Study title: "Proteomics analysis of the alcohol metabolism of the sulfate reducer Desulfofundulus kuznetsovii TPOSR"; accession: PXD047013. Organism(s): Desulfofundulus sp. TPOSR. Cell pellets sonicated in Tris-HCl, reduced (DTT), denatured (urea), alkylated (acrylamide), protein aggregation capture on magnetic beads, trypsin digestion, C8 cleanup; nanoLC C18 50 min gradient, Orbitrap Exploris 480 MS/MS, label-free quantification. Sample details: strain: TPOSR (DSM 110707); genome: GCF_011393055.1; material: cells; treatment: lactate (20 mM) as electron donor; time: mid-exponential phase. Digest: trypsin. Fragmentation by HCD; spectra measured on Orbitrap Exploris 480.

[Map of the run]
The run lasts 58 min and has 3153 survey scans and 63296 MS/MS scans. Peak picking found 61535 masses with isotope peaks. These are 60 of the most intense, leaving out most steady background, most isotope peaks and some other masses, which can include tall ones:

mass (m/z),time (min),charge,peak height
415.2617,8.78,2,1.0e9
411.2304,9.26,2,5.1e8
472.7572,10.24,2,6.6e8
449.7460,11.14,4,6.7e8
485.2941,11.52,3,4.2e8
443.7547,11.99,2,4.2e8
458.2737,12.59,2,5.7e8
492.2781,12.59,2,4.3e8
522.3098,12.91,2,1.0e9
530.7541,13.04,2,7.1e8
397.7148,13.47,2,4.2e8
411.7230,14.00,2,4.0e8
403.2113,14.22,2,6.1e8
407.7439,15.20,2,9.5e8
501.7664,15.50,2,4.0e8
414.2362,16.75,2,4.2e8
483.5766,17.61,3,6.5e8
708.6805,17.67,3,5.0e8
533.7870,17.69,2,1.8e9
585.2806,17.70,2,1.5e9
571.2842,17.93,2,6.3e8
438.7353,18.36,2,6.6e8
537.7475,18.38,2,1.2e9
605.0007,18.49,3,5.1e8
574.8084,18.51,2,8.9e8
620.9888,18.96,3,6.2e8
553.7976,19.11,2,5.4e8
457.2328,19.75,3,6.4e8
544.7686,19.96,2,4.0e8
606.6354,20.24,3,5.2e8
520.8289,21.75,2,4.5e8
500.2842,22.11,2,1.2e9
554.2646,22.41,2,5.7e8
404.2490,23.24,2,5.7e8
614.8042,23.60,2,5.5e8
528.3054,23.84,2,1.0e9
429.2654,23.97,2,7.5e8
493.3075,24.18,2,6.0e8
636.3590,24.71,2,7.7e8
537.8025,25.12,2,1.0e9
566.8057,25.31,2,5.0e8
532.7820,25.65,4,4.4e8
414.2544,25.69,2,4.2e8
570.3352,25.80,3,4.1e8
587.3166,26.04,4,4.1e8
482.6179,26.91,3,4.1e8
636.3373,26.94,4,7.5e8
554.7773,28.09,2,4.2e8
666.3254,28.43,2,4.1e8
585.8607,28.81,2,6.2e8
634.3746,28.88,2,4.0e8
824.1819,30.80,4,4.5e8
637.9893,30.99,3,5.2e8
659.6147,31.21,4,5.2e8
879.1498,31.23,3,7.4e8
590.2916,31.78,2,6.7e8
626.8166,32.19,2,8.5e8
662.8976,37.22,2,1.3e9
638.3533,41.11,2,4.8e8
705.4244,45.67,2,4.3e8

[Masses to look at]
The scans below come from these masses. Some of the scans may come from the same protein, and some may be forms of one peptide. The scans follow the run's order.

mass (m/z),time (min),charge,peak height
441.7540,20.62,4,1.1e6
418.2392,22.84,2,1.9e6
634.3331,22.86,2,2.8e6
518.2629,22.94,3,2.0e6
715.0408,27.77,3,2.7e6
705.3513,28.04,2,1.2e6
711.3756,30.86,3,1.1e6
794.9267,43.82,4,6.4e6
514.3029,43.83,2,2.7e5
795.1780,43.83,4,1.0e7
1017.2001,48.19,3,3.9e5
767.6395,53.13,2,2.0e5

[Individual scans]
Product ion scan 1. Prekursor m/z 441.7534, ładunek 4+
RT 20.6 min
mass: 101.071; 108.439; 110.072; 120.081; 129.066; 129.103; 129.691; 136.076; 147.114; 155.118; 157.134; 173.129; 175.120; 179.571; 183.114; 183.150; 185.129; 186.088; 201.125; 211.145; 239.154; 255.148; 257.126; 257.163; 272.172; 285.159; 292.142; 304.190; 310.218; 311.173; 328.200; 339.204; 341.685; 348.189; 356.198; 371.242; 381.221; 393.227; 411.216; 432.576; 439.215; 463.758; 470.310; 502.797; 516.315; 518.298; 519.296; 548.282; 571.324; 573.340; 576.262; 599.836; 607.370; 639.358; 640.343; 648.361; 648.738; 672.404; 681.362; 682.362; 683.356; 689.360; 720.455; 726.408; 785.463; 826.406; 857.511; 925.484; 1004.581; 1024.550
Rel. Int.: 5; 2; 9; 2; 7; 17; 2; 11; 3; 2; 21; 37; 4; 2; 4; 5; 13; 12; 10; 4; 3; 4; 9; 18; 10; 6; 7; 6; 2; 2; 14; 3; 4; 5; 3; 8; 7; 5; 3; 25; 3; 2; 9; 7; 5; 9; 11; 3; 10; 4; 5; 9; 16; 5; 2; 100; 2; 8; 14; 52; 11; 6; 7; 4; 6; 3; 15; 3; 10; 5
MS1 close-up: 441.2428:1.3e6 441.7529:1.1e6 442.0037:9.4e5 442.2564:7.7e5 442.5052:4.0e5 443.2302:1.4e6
Fragment assignments: 101.071 is internal-AG-CO, 110.072 is H immonium, 120.081 is F immonium, 129.066 is internal-AG, 157.134 is a2, 175.120 is y1, 185.129 is b2, 186.088 is internal-GAG, 255.148 is y2-NH3, 257.126 is internal-AGAG, 272.172 is y2, 285.159 is internal-GAGV, 292.142 is internal-PGH, 304.190 is y5²⁺, 311.173 is internal-GVPG, 371.242 is y3, 381.221 is y9³⁺, 432.576 is y11³⁺, 470.310 is y4, 502.797 is y8²⁺, 571.324 is y9²⁺, 599.836 is y10²⁺, 607.370 is y5, 648.361 is y11²⁺, 720.455 is y6, 726.408 is y13²⁺, 857.511 is y7, 1004.581 is y8
Best hit: IAGAGVPGHFHIHVVPR
Confidence in the match: secure, 99%

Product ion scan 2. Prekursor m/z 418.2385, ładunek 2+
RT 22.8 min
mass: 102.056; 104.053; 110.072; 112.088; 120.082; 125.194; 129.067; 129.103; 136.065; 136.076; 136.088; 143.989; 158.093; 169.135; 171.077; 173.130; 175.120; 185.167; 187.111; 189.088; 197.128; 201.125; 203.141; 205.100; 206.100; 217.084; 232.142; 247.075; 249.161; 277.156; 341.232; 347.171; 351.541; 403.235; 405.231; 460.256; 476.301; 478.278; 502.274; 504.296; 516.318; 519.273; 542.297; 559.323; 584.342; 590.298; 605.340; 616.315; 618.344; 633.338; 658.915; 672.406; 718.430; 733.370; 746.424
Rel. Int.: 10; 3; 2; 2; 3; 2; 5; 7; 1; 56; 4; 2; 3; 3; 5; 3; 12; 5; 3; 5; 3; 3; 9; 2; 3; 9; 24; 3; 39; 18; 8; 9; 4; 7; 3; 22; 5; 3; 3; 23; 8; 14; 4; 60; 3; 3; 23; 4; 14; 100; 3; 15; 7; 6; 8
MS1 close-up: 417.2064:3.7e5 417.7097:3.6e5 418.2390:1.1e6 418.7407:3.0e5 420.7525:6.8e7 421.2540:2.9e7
Fragment assignments: 112.088 is R-NH3 immonium, 136.076 is Y immonium, 158.093 is y1-NH3, 175.120 is y1, 232.142 is y2, 249.161 is a2, 277.156 is b2, 347.171 is y3, 460.256 is y4, 542.297 is y5-NH3, 559.323 is y5, 672.406 is y6
Best hit: YLVLDGR
Confidence in the match: secure, 99%

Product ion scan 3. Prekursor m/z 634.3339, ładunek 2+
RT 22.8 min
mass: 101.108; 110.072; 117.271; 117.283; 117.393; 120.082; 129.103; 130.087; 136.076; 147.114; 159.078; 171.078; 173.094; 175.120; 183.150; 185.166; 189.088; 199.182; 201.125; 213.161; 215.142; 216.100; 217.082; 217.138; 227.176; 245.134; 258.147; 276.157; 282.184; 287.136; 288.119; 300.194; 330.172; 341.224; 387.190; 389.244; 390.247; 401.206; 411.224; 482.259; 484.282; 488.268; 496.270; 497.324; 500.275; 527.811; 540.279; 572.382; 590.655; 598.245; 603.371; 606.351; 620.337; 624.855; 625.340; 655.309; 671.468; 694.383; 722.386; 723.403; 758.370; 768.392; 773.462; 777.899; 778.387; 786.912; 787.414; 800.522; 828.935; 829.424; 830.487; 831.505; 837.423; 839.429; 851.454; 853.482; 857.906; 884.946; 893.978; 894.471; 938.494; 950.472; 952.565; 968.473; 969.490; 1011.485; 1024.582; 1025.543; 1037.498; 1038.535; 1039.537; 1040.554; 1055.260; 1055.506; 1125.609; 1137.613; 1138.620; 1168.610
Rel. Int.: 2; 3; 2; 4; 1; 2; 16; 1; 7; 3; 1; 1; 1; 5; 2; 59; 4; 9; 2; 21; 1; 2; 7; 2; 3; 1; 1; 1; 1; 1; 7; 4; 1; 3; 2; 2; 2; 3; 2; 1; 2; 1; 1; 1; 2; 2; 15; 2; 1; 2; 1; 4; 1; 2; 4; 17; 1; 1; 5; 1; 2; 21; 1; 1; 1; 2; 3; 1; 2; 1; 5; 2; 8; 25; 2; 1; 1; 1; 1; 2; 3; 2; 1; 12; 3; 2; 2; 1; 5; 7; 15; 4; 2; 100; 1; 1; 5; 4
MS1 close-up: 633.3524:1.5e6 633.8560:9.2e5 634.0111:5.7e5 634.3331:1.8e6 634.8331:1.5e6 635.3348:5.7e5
Fragment assignments: 136.076 is Y immonium, 175.120 is y1, 185.166 is a2, 189.088 is internal-SE-CO, 201.125 is internal-IS, 213.161 is b2, 217.082 is internal-SE, 282.184 is b3-H2O, 288.119 is internal-SEA, 300.194 is b3, 401.206 is internal-ISEA, 411.224 is b4-H2O, 482.259 is b5-H2O, 500.275 is b5, 540.279 is y4, 655.309 is y5, 768.392 is y6, 839.429 is y7, 950.472 is y8-H2O, 968.473 is y8, 1037.498 is y9-H2O, 1055.506 is y9
Best hit: VISEALDTTYR
Confidence in the match: secure, 99%

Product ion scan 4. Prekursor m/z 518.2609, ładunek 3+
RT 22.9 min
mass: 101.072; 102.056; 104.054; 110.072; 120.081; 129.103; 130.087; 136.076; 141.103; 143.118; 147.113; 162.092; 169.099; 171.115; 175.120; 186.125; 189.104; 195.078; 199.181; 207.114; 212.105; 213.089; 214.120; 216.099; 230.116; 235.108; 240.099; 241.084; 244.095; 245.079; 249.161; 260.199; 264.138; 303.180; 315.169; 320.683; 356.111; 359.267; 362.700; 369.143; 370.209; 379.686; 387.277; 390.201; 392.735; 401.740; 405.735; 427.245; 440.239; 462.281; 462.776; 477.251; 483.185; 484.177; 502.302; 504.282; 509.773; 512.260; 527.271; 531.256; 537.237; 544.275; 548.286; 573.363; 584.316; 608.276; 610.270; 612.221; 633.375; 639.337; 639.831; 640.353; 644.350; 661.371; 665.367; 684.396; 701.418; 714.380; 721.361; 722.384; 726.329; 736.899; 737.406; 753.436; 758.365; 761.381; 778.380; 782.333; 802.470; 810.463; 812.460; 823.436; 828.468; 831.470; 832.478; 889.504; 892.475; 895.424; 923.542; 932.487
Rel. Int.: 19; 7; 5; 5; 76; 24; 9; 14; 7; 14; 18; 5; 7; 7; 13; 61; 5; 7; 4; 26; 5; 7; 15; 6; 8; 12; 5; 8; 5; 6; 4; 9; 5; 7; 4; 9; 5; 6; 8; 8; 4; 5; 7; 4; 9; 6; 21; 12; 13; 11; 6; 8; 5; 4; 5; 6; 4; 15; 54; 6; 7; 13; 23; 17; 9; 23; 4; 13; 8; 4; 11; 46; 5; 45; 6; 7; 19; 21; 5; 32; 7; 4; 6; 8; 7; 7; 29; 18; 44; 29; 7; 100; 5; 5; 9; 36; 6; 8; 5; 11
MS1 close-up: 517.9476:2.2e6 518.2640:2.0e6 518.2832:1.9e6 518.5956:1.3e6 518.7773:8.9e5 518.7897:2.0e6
Fragment assignments: 101.072 is a1, 102.056 is E immonium, 110.072 is H immonium, 175.120 is y1, 230.116 is a2, 240.099 is b2-H2O, 241.084 is b2-NH3, 264.138 is y4²⁺, 303.180 is y2, 320.683 is y5²⁺, 369.143 is b3-NH3, 405.735 is y7²⁺, 440.239 is y3, 462.281 is y8²⁺, 483.185 is b4-H2O, 484.177 is b4-NH3, 512.260 is p-H2O³⁺, 527.271 is y4, 584.316 is y10²⁺, 612.221 is b5-H2O, 639.337 is y11-H2O²⁺, 639.831 is y11-NH3²⁺, 640.353 is y5, 753.436 is y6, 782.333 is b7-H2O, 810.463 is y7, 895.424 is b8-H2O, 923.542 is y8
Best hit: QEQDELGLLSHQR
Confidence in the match: probable, 90%
Probably mixed in: KYNAAIIGLAM(ox)NEK (3+, m/z 517.95): 147.113 is y1, 390.201 is y3, 477.251 is b4, 537.237 is y4, 548.286 is b5, 608.276 is y5, 661.371 is b6, 721.361 is y6, 778.380 is y7

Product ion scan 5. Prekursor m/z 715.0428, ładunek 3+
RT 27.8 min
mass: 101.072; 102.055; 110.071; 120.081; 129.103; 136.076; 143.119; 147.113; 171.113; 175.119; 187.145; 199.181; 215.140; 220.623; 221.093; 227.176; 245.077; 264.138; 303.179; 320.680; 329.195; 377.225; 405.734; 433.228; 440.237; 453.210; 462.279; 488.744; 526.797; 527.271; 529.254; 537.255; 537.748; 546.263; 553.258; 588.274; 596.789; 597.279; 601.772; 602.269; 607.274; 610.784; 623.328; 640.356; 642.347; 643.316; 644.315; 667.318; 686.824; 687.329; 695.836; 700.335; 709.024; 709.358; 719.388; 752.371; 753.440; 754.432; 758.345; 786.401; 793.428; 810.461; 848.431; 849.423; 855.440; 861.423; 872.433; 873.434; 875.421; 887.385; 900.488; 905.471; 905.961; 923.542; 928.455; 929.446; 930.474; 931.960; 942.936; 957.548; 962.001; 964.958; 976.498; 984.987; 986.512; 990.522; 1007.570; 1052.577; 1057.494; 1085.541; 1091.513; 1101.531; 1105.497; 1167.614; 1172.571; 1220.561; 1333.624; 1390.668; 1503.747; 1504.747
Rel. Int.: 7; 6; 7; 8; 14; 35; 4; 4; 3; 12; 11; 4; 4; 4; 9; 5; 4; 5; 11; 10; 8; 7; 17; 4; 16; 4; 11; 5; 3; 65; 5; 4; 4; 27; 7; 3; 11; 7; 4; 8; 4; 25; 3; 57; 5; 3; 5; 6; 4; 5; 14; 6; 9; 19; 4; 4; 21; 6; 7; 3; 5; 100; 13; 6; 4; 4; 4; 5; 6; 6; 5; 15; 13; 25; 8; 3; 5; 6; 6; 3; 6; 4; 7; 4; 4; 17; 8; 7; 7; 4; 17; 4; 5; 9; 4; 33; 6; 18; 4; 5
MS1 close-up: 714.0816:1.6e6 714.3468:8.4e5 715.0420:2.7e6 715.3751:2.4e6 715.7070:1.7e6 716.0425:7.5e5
Relative to scan 4, this peptide measures about 590.35 Da heavier. The peaks in common include scan 4's y4²⁺, y5, y5²⁺, y6, y7, y7²⁺, y8 and y8²⁺.
Fragment assignments: 101.072 is Q immonium, 102.055 is E immonium, 110.071 is H immonium, 136.076 is Y immonium, 143.119 is internal-GI-CO, 171.113 is internal-GI, 175.119 is y1, 187.145 is internal-IT-CO, 199.181 is internal-LL-CO, 215.140 is internal-IT, 220.623 is y3²⁺, 221.093 is b2, 227.176 is internal-LL, 245.077 is internal-DE, 264.138 is y4²⁺, 303.179 is y2, 320.680 is y5²⁺, 377.225 is y6²⁺, 405.734 is y7²⁺, 440.237 is y3, 462.279 is y8²⁺, 488.744 is b8²⁺, 526.797 is y9²⁺, 527.271 is y4, 537.255 is b9-H2O²⁺, 537.748 is b9-NH3²⁺, 546.263 is b9²⁺, 601.772 is b10-H2O²⁺, 602.269 is b10-NH3²⁺, 610.784 is b10²⁺, 623.328 is y5-NH3, 640.356 is y5, 667.318 is b11²⁺, 686.824 is b12-H2O²⁺, 687.329 is b12-NH3²⁺, 695.836 is b12²⁺, 709.024 is p-H2O³⁺, 709.358 is p-NH3³⁺, 719.388 is b6, 752.371 is b13²⁺, 753.440 is y6, 793.428 is y7-NH3, 810.461 is y7, 848.431 is b7, 905.471 is y15²⁺, 923.542 is y8, 962.001 is y16²⁺, 976.498 is b8, 984.987 is b17²⁺, 990.522 is y17²⁺, 1052.577 is y9, 1091.513 is b9, 1167.614 is y10, 1220.561 is b10, 1333.624 is b11, 1390.668 is b12, 1503.747 is b13, 1504.747 is b13 M+1
Best hit: YGITRQEQDELGLLSHQR
Confidence in the match: probable, 90%

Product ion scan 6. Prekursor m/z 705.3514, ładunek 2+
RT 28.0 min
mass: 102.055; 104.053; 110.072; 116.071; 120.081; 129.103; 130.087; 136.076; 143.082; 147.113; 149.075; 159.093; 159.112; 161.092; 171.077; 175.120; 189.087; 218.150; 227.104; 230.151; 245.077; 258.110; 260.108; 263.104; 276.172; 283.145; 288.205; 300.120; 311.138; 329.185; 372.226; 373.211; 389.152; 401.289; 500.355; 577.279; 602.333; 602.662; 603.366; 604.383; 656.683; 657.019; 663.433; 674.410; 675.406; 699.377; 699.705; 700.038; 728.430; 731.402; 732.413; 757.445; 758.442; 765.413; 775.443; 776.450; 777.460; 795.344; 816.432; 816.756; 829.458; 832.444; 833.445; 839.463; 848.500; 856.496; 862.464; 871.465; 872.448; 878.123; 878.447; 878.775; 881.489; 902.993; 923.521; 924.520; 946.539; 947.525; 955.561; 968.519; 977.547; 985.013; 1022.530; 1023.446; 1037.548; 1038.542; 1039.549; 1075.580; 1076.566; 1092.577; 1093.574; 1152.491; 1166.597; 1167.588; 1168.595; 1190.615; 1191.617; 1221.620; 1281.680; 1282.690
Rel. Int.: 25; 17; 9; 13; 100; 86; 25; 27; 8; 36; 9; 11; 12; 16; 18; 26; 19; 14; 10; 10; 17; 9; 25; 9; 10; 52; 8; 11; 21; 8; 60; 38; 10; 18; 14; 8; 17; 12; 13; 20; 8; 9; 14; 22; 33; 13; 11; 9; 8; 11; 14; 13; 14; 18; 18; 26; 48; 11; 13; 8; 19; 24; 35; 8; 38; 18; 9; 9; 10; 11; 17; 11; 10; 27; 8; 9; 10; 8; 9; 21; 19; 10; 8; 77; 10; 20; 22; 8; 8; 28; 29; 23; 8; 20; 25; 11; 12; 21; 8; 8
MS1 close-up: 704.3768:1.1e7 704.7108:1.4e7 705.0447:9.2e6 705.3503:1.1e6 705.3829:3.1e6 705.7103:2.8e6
Fragment assignments: 102.055 is E immonium, 136.076 is Y immonium, 161.092 is a2, 171.077 is b2-H2O, 175.120 is y1, 189.087 is b2, 288.205 is y2, 300.120 is b3-H2O, 401.289 is y3, 500.355 is y4, 663.433 is y5, 777.460 is y6, 848.500 is y7, 977.547 is y8, 1092.577 is y9, 1093.574 is y9 M+1, 1221.620 is y10
Best hit: STEDEANYVLLR
Confidence in the match: secure, 99%

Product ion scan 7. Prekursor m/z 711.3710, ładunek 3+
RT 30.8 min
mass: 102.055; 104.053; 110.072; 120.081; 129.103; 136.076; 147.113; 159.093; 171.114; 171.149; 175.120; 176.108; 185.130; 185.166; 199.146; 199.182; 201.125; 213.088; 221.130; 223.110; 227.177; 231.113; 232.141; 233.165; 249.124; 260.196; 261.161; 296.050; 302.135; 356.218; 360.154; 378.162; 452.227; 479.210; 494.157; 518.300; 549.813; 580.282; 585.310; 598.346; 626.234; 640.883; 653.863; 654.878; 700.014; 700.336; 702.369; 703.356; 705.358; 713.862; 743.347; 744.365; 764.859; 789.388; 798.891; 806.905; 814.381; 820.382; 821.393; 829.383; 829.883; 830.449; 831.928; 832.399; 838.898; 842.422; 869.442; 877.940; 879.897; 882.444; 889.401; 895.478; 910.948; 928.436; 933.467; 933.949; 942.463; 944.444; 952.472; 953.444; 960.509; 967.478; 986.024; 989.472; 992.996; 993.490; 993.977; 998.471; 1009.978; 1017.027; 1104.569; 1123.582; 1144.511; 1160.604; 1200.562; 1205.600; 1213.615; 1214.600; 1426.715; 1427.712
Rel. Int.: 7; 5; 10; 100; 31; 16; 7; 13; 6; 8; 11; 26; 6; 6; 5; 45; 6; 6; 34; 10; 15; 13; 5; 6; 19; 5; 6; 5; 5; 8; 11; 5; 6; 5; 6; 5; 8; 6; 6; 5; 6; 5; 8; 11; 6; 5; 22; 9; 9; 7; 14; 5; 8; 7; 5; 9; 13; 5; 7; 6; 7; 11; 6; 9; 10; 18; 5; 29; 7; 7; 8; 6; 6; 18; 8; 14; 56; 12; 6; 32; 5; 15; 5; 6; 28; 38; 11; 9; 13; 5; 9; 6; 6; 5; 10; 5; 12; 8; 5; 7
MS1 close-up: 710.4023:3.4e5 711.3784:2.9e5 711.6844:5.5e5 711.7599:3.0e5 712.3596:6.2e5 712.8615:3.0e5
Fragment assignments: 120.081 is F immonium, 136.076 is Y immonium, 171.149 is a2, 175.120 is y1, 199.146 is b2, 232.141 is y2, 302.135 is internal-VDS, 452.227 is y4, 580.282 is y5, 705.358 is p-H2O³⁺, 743.347 is y6, 814.381 is y7, 831.928 is b15-H2O²⁺, 869.442 is b16²⁺, 910.948 is y16²⁺, 942.463 is b17-NH3²⁺, 967.478 is y17²⁺, 1017.027 is y18²⁺, 1205.600 is b11
Best hit: VVISDRFVDSSLAYQGYGR
Confidence in the match: secure, 99%

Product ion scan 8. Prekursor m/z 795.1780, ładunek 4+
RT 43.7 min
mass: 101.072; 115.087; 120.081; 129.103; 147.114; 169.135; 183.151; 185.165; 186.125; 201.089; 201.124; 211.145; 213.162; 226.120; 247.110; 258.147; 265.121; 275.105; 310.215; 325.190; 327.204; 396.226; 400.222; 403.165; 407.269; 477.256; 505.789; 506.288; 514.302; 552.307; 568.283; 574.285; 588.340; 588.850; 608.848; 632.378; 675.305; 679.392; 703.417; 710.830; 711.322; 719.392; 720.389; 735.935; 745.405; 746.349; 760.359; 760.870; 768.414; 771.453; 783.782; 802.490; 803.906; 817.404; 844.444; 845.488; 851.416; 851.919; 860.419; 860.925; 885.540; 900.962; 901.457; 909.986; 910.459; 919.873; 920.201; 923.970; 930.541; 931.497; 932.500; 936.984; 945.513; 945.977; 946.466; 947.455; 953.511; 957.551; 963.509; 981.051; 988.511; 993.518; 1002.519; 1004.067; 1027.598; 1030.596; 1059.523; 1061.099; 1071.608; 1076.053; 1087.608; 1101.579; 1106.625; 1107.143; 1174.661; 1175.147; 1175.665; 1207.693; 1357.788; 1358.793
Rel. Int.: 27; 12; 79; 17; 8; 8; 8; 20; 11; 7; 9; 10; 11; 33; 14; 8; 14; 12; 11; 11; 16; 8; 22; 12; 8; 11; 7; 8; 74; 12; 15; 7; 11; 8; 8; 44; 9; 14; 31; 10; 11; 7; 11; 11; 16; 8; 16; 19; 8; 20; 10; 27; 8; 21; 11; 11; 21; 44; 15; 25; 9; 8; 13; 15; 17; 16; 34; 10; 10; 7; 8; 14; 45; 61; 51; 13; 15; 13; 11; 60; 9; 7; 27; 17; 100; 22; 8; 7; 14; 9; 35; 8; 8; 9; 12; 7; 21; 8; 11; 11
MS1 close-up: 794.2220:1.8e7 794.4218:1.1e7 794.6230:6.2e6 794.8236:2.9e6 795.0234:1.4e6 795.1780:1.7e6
Fragment assignments: 101.072 is Q immonium, 120.081 is F immonium, 129.103 is y1-H2O, 147.114 is y1, 258.147 is b2, 325.190 is internal-PQV, 396.226 is internal-PQVA, 400.222 is b4, 407.269 is y3, 505.789 is y9-NH3²⁺, 506.288 is y9-NH3²⁺ M+1, 514.302 is y9²⁺, 574.285 is b15³⁺, 632.378 is y5, 703.417 is y6, 711.322 is b12²⁺, 760.870 is b13²⁺, 802.490 is y7, 817.404 is b14²⁺, 851.919 is b15-H2O²⁺, 860.925 is b15²⁺, 901.457 is b16-H2O²⁺, 910.459 is b16²⁺, 930.541 is y8, 945.977 is b17²⁺, 993.518 is b18-H2O²⁺, 1002.519 is b18²⁺, 1027.598 is y9, 1076.053 is b19²⁺, 1174.661 is y10, 1358.793 is y12
Best hit: KEAAPYMQ(deam)KEEDVISVALFPQVAPQFLK
Confidence in the match: uncertain, 40%
Other contenders: KEAAPYMQ(deam)KEEDVLSVALFPQVAPQFLK (uncertain, 40%)
I/L variants: identical fragment masses.

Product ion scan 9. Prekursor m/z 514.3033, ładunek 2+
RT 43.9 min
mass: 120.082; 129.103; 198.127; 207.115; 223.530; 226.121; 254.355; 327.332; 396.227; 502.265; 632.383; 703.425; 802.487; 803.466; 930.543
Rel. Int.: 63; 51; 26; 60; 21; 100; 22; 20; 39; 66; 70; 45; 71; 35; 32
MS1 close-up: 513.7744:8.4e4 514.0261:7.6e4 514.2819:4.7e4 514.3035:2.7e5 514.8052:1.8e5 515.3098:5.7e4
Fragment assignments: 120.082 is F immonium, 129.103 is y1-H2O, 198.127 is a2, 226.121 is b2, 396.227 is b4, 632.383 is y5, 703.425 is y6, 802.487 is y7, 930.543 is y8
Best hit: PQVAPQFLK
Confidence in the match: secure, 99%

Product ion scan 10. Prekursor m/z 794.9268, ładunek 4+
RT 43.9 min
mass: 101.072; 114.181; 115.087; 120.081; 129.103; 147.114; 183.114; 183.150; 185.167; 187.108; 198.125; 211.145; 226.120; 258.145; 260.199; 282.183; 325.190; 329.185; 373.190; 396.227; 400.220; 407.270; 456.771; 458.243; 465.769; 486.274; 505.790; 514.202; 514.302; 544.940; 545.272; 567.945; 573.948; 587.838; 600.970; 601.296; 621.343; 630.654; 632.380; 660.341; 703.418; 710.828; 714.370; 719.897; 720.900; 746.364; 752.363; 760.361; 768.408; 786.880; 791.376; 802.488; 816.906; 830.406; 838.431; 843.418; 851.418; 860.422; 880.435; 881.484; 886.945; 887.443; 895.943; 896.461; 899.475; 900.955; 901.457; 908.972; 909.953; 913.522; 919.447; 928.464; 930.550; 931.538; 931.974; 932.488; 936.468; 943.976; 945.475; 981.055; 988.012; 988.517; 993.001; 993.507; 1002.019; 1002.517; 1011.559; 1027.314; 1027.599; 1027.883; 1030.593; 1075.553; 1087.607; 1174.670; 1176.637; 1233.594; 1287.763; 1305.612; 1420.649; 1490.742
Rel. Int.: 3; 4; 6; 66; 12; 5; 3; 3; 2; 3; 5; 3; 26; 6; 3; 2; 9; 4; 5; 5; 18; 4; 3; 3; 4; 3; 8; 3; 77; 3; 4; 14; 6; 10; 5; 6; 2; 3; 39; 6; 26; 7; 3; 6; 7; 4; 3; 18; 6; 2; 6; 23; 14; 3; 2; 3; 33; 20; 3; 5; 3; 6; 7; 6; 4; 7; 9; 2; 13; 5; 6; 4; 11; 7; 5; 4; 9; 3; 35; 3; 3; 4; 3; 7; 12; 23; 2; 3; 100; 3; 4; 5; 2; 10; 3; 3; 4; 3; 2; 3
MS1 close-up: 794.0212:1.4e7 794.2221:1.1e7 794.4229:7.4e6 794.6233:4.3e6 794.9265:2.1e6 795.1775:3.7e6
Fragment assignments: 101.072 is Q immonium, 120.081 is F immonium, 129.103 is y1-H2O, 147.114 is y1, 187.108 is internal-SV, 198.125 is internal-PQ-CO, 226.120 is internal-PQ, 258.145 is b2, 260.199 is y2, 325.190 is internal-PQV, 329.185 is b3, 373.190 is internal-FPQ, 396.227 is internal-PQVA, 400.220 is b4, 407.270 is y3, 465.769 is y8²⁺, 486.274 is internal-LFPQ, 505.790 is y9-NH3²⁺, 514.302 is y9²⁺, 544.940 is b14³⁺, 545.272 is b14³⁺ M+1, 573.948 is b15³⁺, 587.838 is y10²⁺, 621.343 is internal-PQVAPQ, 630.654 is b17³⁺, 632.380 is y5, 660.341 is b6, 703.418 is y6, 710.828 is b12²⁺, 760.361 is b13²⁺, 791.376 is b7, 802.488 is y7, 816.906 is b14²⁺, 851.418 is b15-H2O²⁺, 860.422 is b15²⁺, 900.955 is b16-H2O²⁺, 901.457 is b16-NH3²⁺, 909.953 is b16²⁺, 913.522 is y8-NH3, 919.447 is b8, 930.550 is y8, 936.468 is b17-H2O²⁺, 945.475 is b17²⁺, 993.001 is b18-H2O²⁺, 993.507 is b18-NH3²⁺, 1002.019 is b18²⁺, 1002.517 is b18²⁺ M+1, 1027.599 is y9, 1075.553 is b19²⁺, 1174.670 is y10, 1287.763 is y11, 1305.612 is b11, 1420.649 is b12
Best hit: KEAAPYMQKEEDVISVALFPQVAPQFLK
Confidence in the match: uncertain, 50%
Other contenders: KEAAPYMQKEEDVLSVALFPQVAPQFLK (uncertain, 50%)
I/L variants: identical fragment masses.

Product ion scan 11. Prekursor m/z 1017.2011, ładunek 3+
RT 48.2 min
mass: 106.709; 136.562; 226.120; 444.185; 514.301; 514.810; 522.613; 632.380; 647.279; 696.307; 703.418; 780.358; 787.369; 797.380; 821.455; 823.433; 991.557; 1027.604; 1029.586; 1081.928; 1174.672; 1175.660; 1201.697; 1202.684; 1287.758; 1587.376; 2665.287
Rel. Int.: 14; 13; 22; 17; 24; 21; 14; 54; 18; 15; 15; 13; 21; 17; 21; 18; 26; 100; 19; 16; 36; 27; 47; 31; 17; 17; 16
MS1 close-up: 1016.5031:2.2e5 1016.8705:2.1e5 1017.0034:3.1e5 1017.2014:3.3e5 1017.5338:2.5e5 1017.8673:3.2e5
Fragment assignments: 226.120 is internal-PQ, 514.301 is y9²⁺, 632.380 is y5, 696.307 is b12²⁺, 703.418 is y6, 787.369 is b14-H2O²⁺, 1027.604 is y9, 1174.672 is y10, 1287.758 is y11
Best hit: EAAPYMQKEEDVISVALFPQVAPQFLK selected as M+1
Confidence in the match: outside chance, 30%
Other contenders: EAAPYMQKEEDVLSVALFPQVAPQFLK selected as M+1 (outside chance, 30%)
I/L variants: identical fragment masses.

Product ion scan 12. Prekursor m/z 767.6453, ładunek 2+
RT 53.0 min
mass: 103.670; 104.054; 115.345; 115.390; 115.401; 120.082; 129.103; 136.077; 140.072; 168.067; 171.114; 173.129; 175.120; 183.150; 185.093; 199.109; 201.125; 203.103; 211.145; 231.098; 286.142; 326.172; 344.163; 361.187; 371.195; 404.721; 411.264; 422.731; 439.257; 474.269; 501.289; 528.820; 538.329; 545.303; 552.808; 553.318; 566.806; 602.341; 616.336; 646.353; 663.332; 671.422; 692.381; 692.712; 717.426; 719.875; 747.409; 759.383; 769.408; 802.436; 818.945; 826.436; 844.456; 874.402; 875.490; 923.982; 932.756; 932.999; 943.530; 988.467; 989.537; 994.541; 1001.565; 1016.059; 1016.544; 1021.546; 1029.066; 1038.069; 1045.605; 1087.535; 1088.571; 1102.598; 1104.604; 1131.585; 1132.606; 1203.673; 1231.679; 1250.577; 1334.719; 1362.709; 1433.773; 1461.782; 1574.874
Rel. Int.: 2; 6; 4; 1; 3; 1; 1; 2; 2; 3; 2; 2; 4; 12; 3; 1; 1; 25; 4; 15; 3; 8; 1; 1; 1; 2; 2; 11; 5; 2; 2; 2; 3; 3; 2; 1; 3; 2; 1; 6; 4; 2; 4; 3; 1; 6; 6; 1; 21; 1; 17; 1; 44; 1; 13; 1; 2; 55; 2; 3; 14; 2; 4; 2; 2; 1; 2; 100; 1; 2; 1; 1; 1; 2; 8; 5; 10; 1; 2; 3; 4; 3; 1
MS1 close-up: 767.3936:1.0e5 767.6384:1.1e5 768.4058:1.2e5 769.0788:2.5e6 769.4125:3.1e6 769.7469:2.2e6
Fragment assignments: nothing assigned
Best hit: unassigned

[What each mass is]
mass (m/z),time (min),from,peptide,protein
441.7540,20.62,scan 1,IAGAGVPGHFHIHVVPR,Diadenosine tetraphosphate (Ap4A) hydrolase (A0A1M6ALH2)
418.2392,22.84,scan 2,YLVLDGR,tmk
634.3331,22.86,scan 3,VISEALDTTYR,Diadenosine tetraphosphate (Ap4A) hydrolase (A0A1M6ALH2)
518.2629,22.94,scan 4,QEQDELGLLSHQR,Acetyl-CoA acetyltransferase (A0A1M6KEG7)
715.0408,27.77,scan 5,YGITRQEQDELGLLSHQR,Acetyl-CoA acetyltransferase (A0A1M6KEG7)
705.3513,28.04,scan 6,STEDEANYVLLR,Diadenosine tetraphosphate (Ap4A) hydrolase (A0A1M6ALH2)
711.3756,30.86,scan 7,VVISDRFVDSSLAYQGYGR,tmk
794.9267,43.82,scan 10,KEAAPYMQKEEDVISVALFPQVAPQFLK (I or L uncertain),"Oxaloacetate decarboxylase, alpha subunit (A0A1M6BJ42)"
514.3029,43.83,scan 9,PQVAPQFLK,"Oxaloacetate decarboxylase, alpha subunit (A0A1M6BJ42)"
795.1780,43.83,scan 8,KEAAPYMQ(deam)KEEDVISVALFPQVAPQFLK (only a guess),"Oxaloacetate decarboxylase, alpha subunit (A0A1M6BJ42), if the peptide is right"
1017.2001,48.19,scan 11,EAAPYMQKEEDVISVALFPQVAPQFLK selected as M+1 (only a guess),"Oxaloacetate decarboxylase, alpha subunit (A0A1M6BJ42), if the peptide is right"
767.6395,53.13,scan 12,unknown,-

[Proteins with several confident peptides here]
- Scans 1, 3 and 6: 3 peptides of Diadenosine tetraphosphate (Ap4A) hydrolase (SAMN02745219_00190, A0A1M6ALH2, Desulfofundulus thermosubterraneus). These scans cover residues 29-40, 109-125 and 141-151 of its 162 residues.
- Scans 2 and 7: 2 peptides of Thymidylate kinase (tmk, A0A1M6HUM2, Desulfofundulus thermosubterraneus). These scans cover residues 91-109 and 179-185 of its 203 residues.
- Scans 4 and 5: 2 peptides of Acetyl-CoA acetyltransferase (SAMN02745219_02855, A0A1M6KEG7, Desulfofundulus thermosubterraneus). These scans cover residues 133-150 of its 357 residues.
- Scans 9 and 10: 2 peptides of Oxaloacetate decarboxylase, alpha subunit (SAMN02745219_00413, A0A1M6BJ42, Desulfofundulus thermosubterraneus). These scans cover residues 413-440 of its 463 residues. Scans 8 and 11 may belong here too.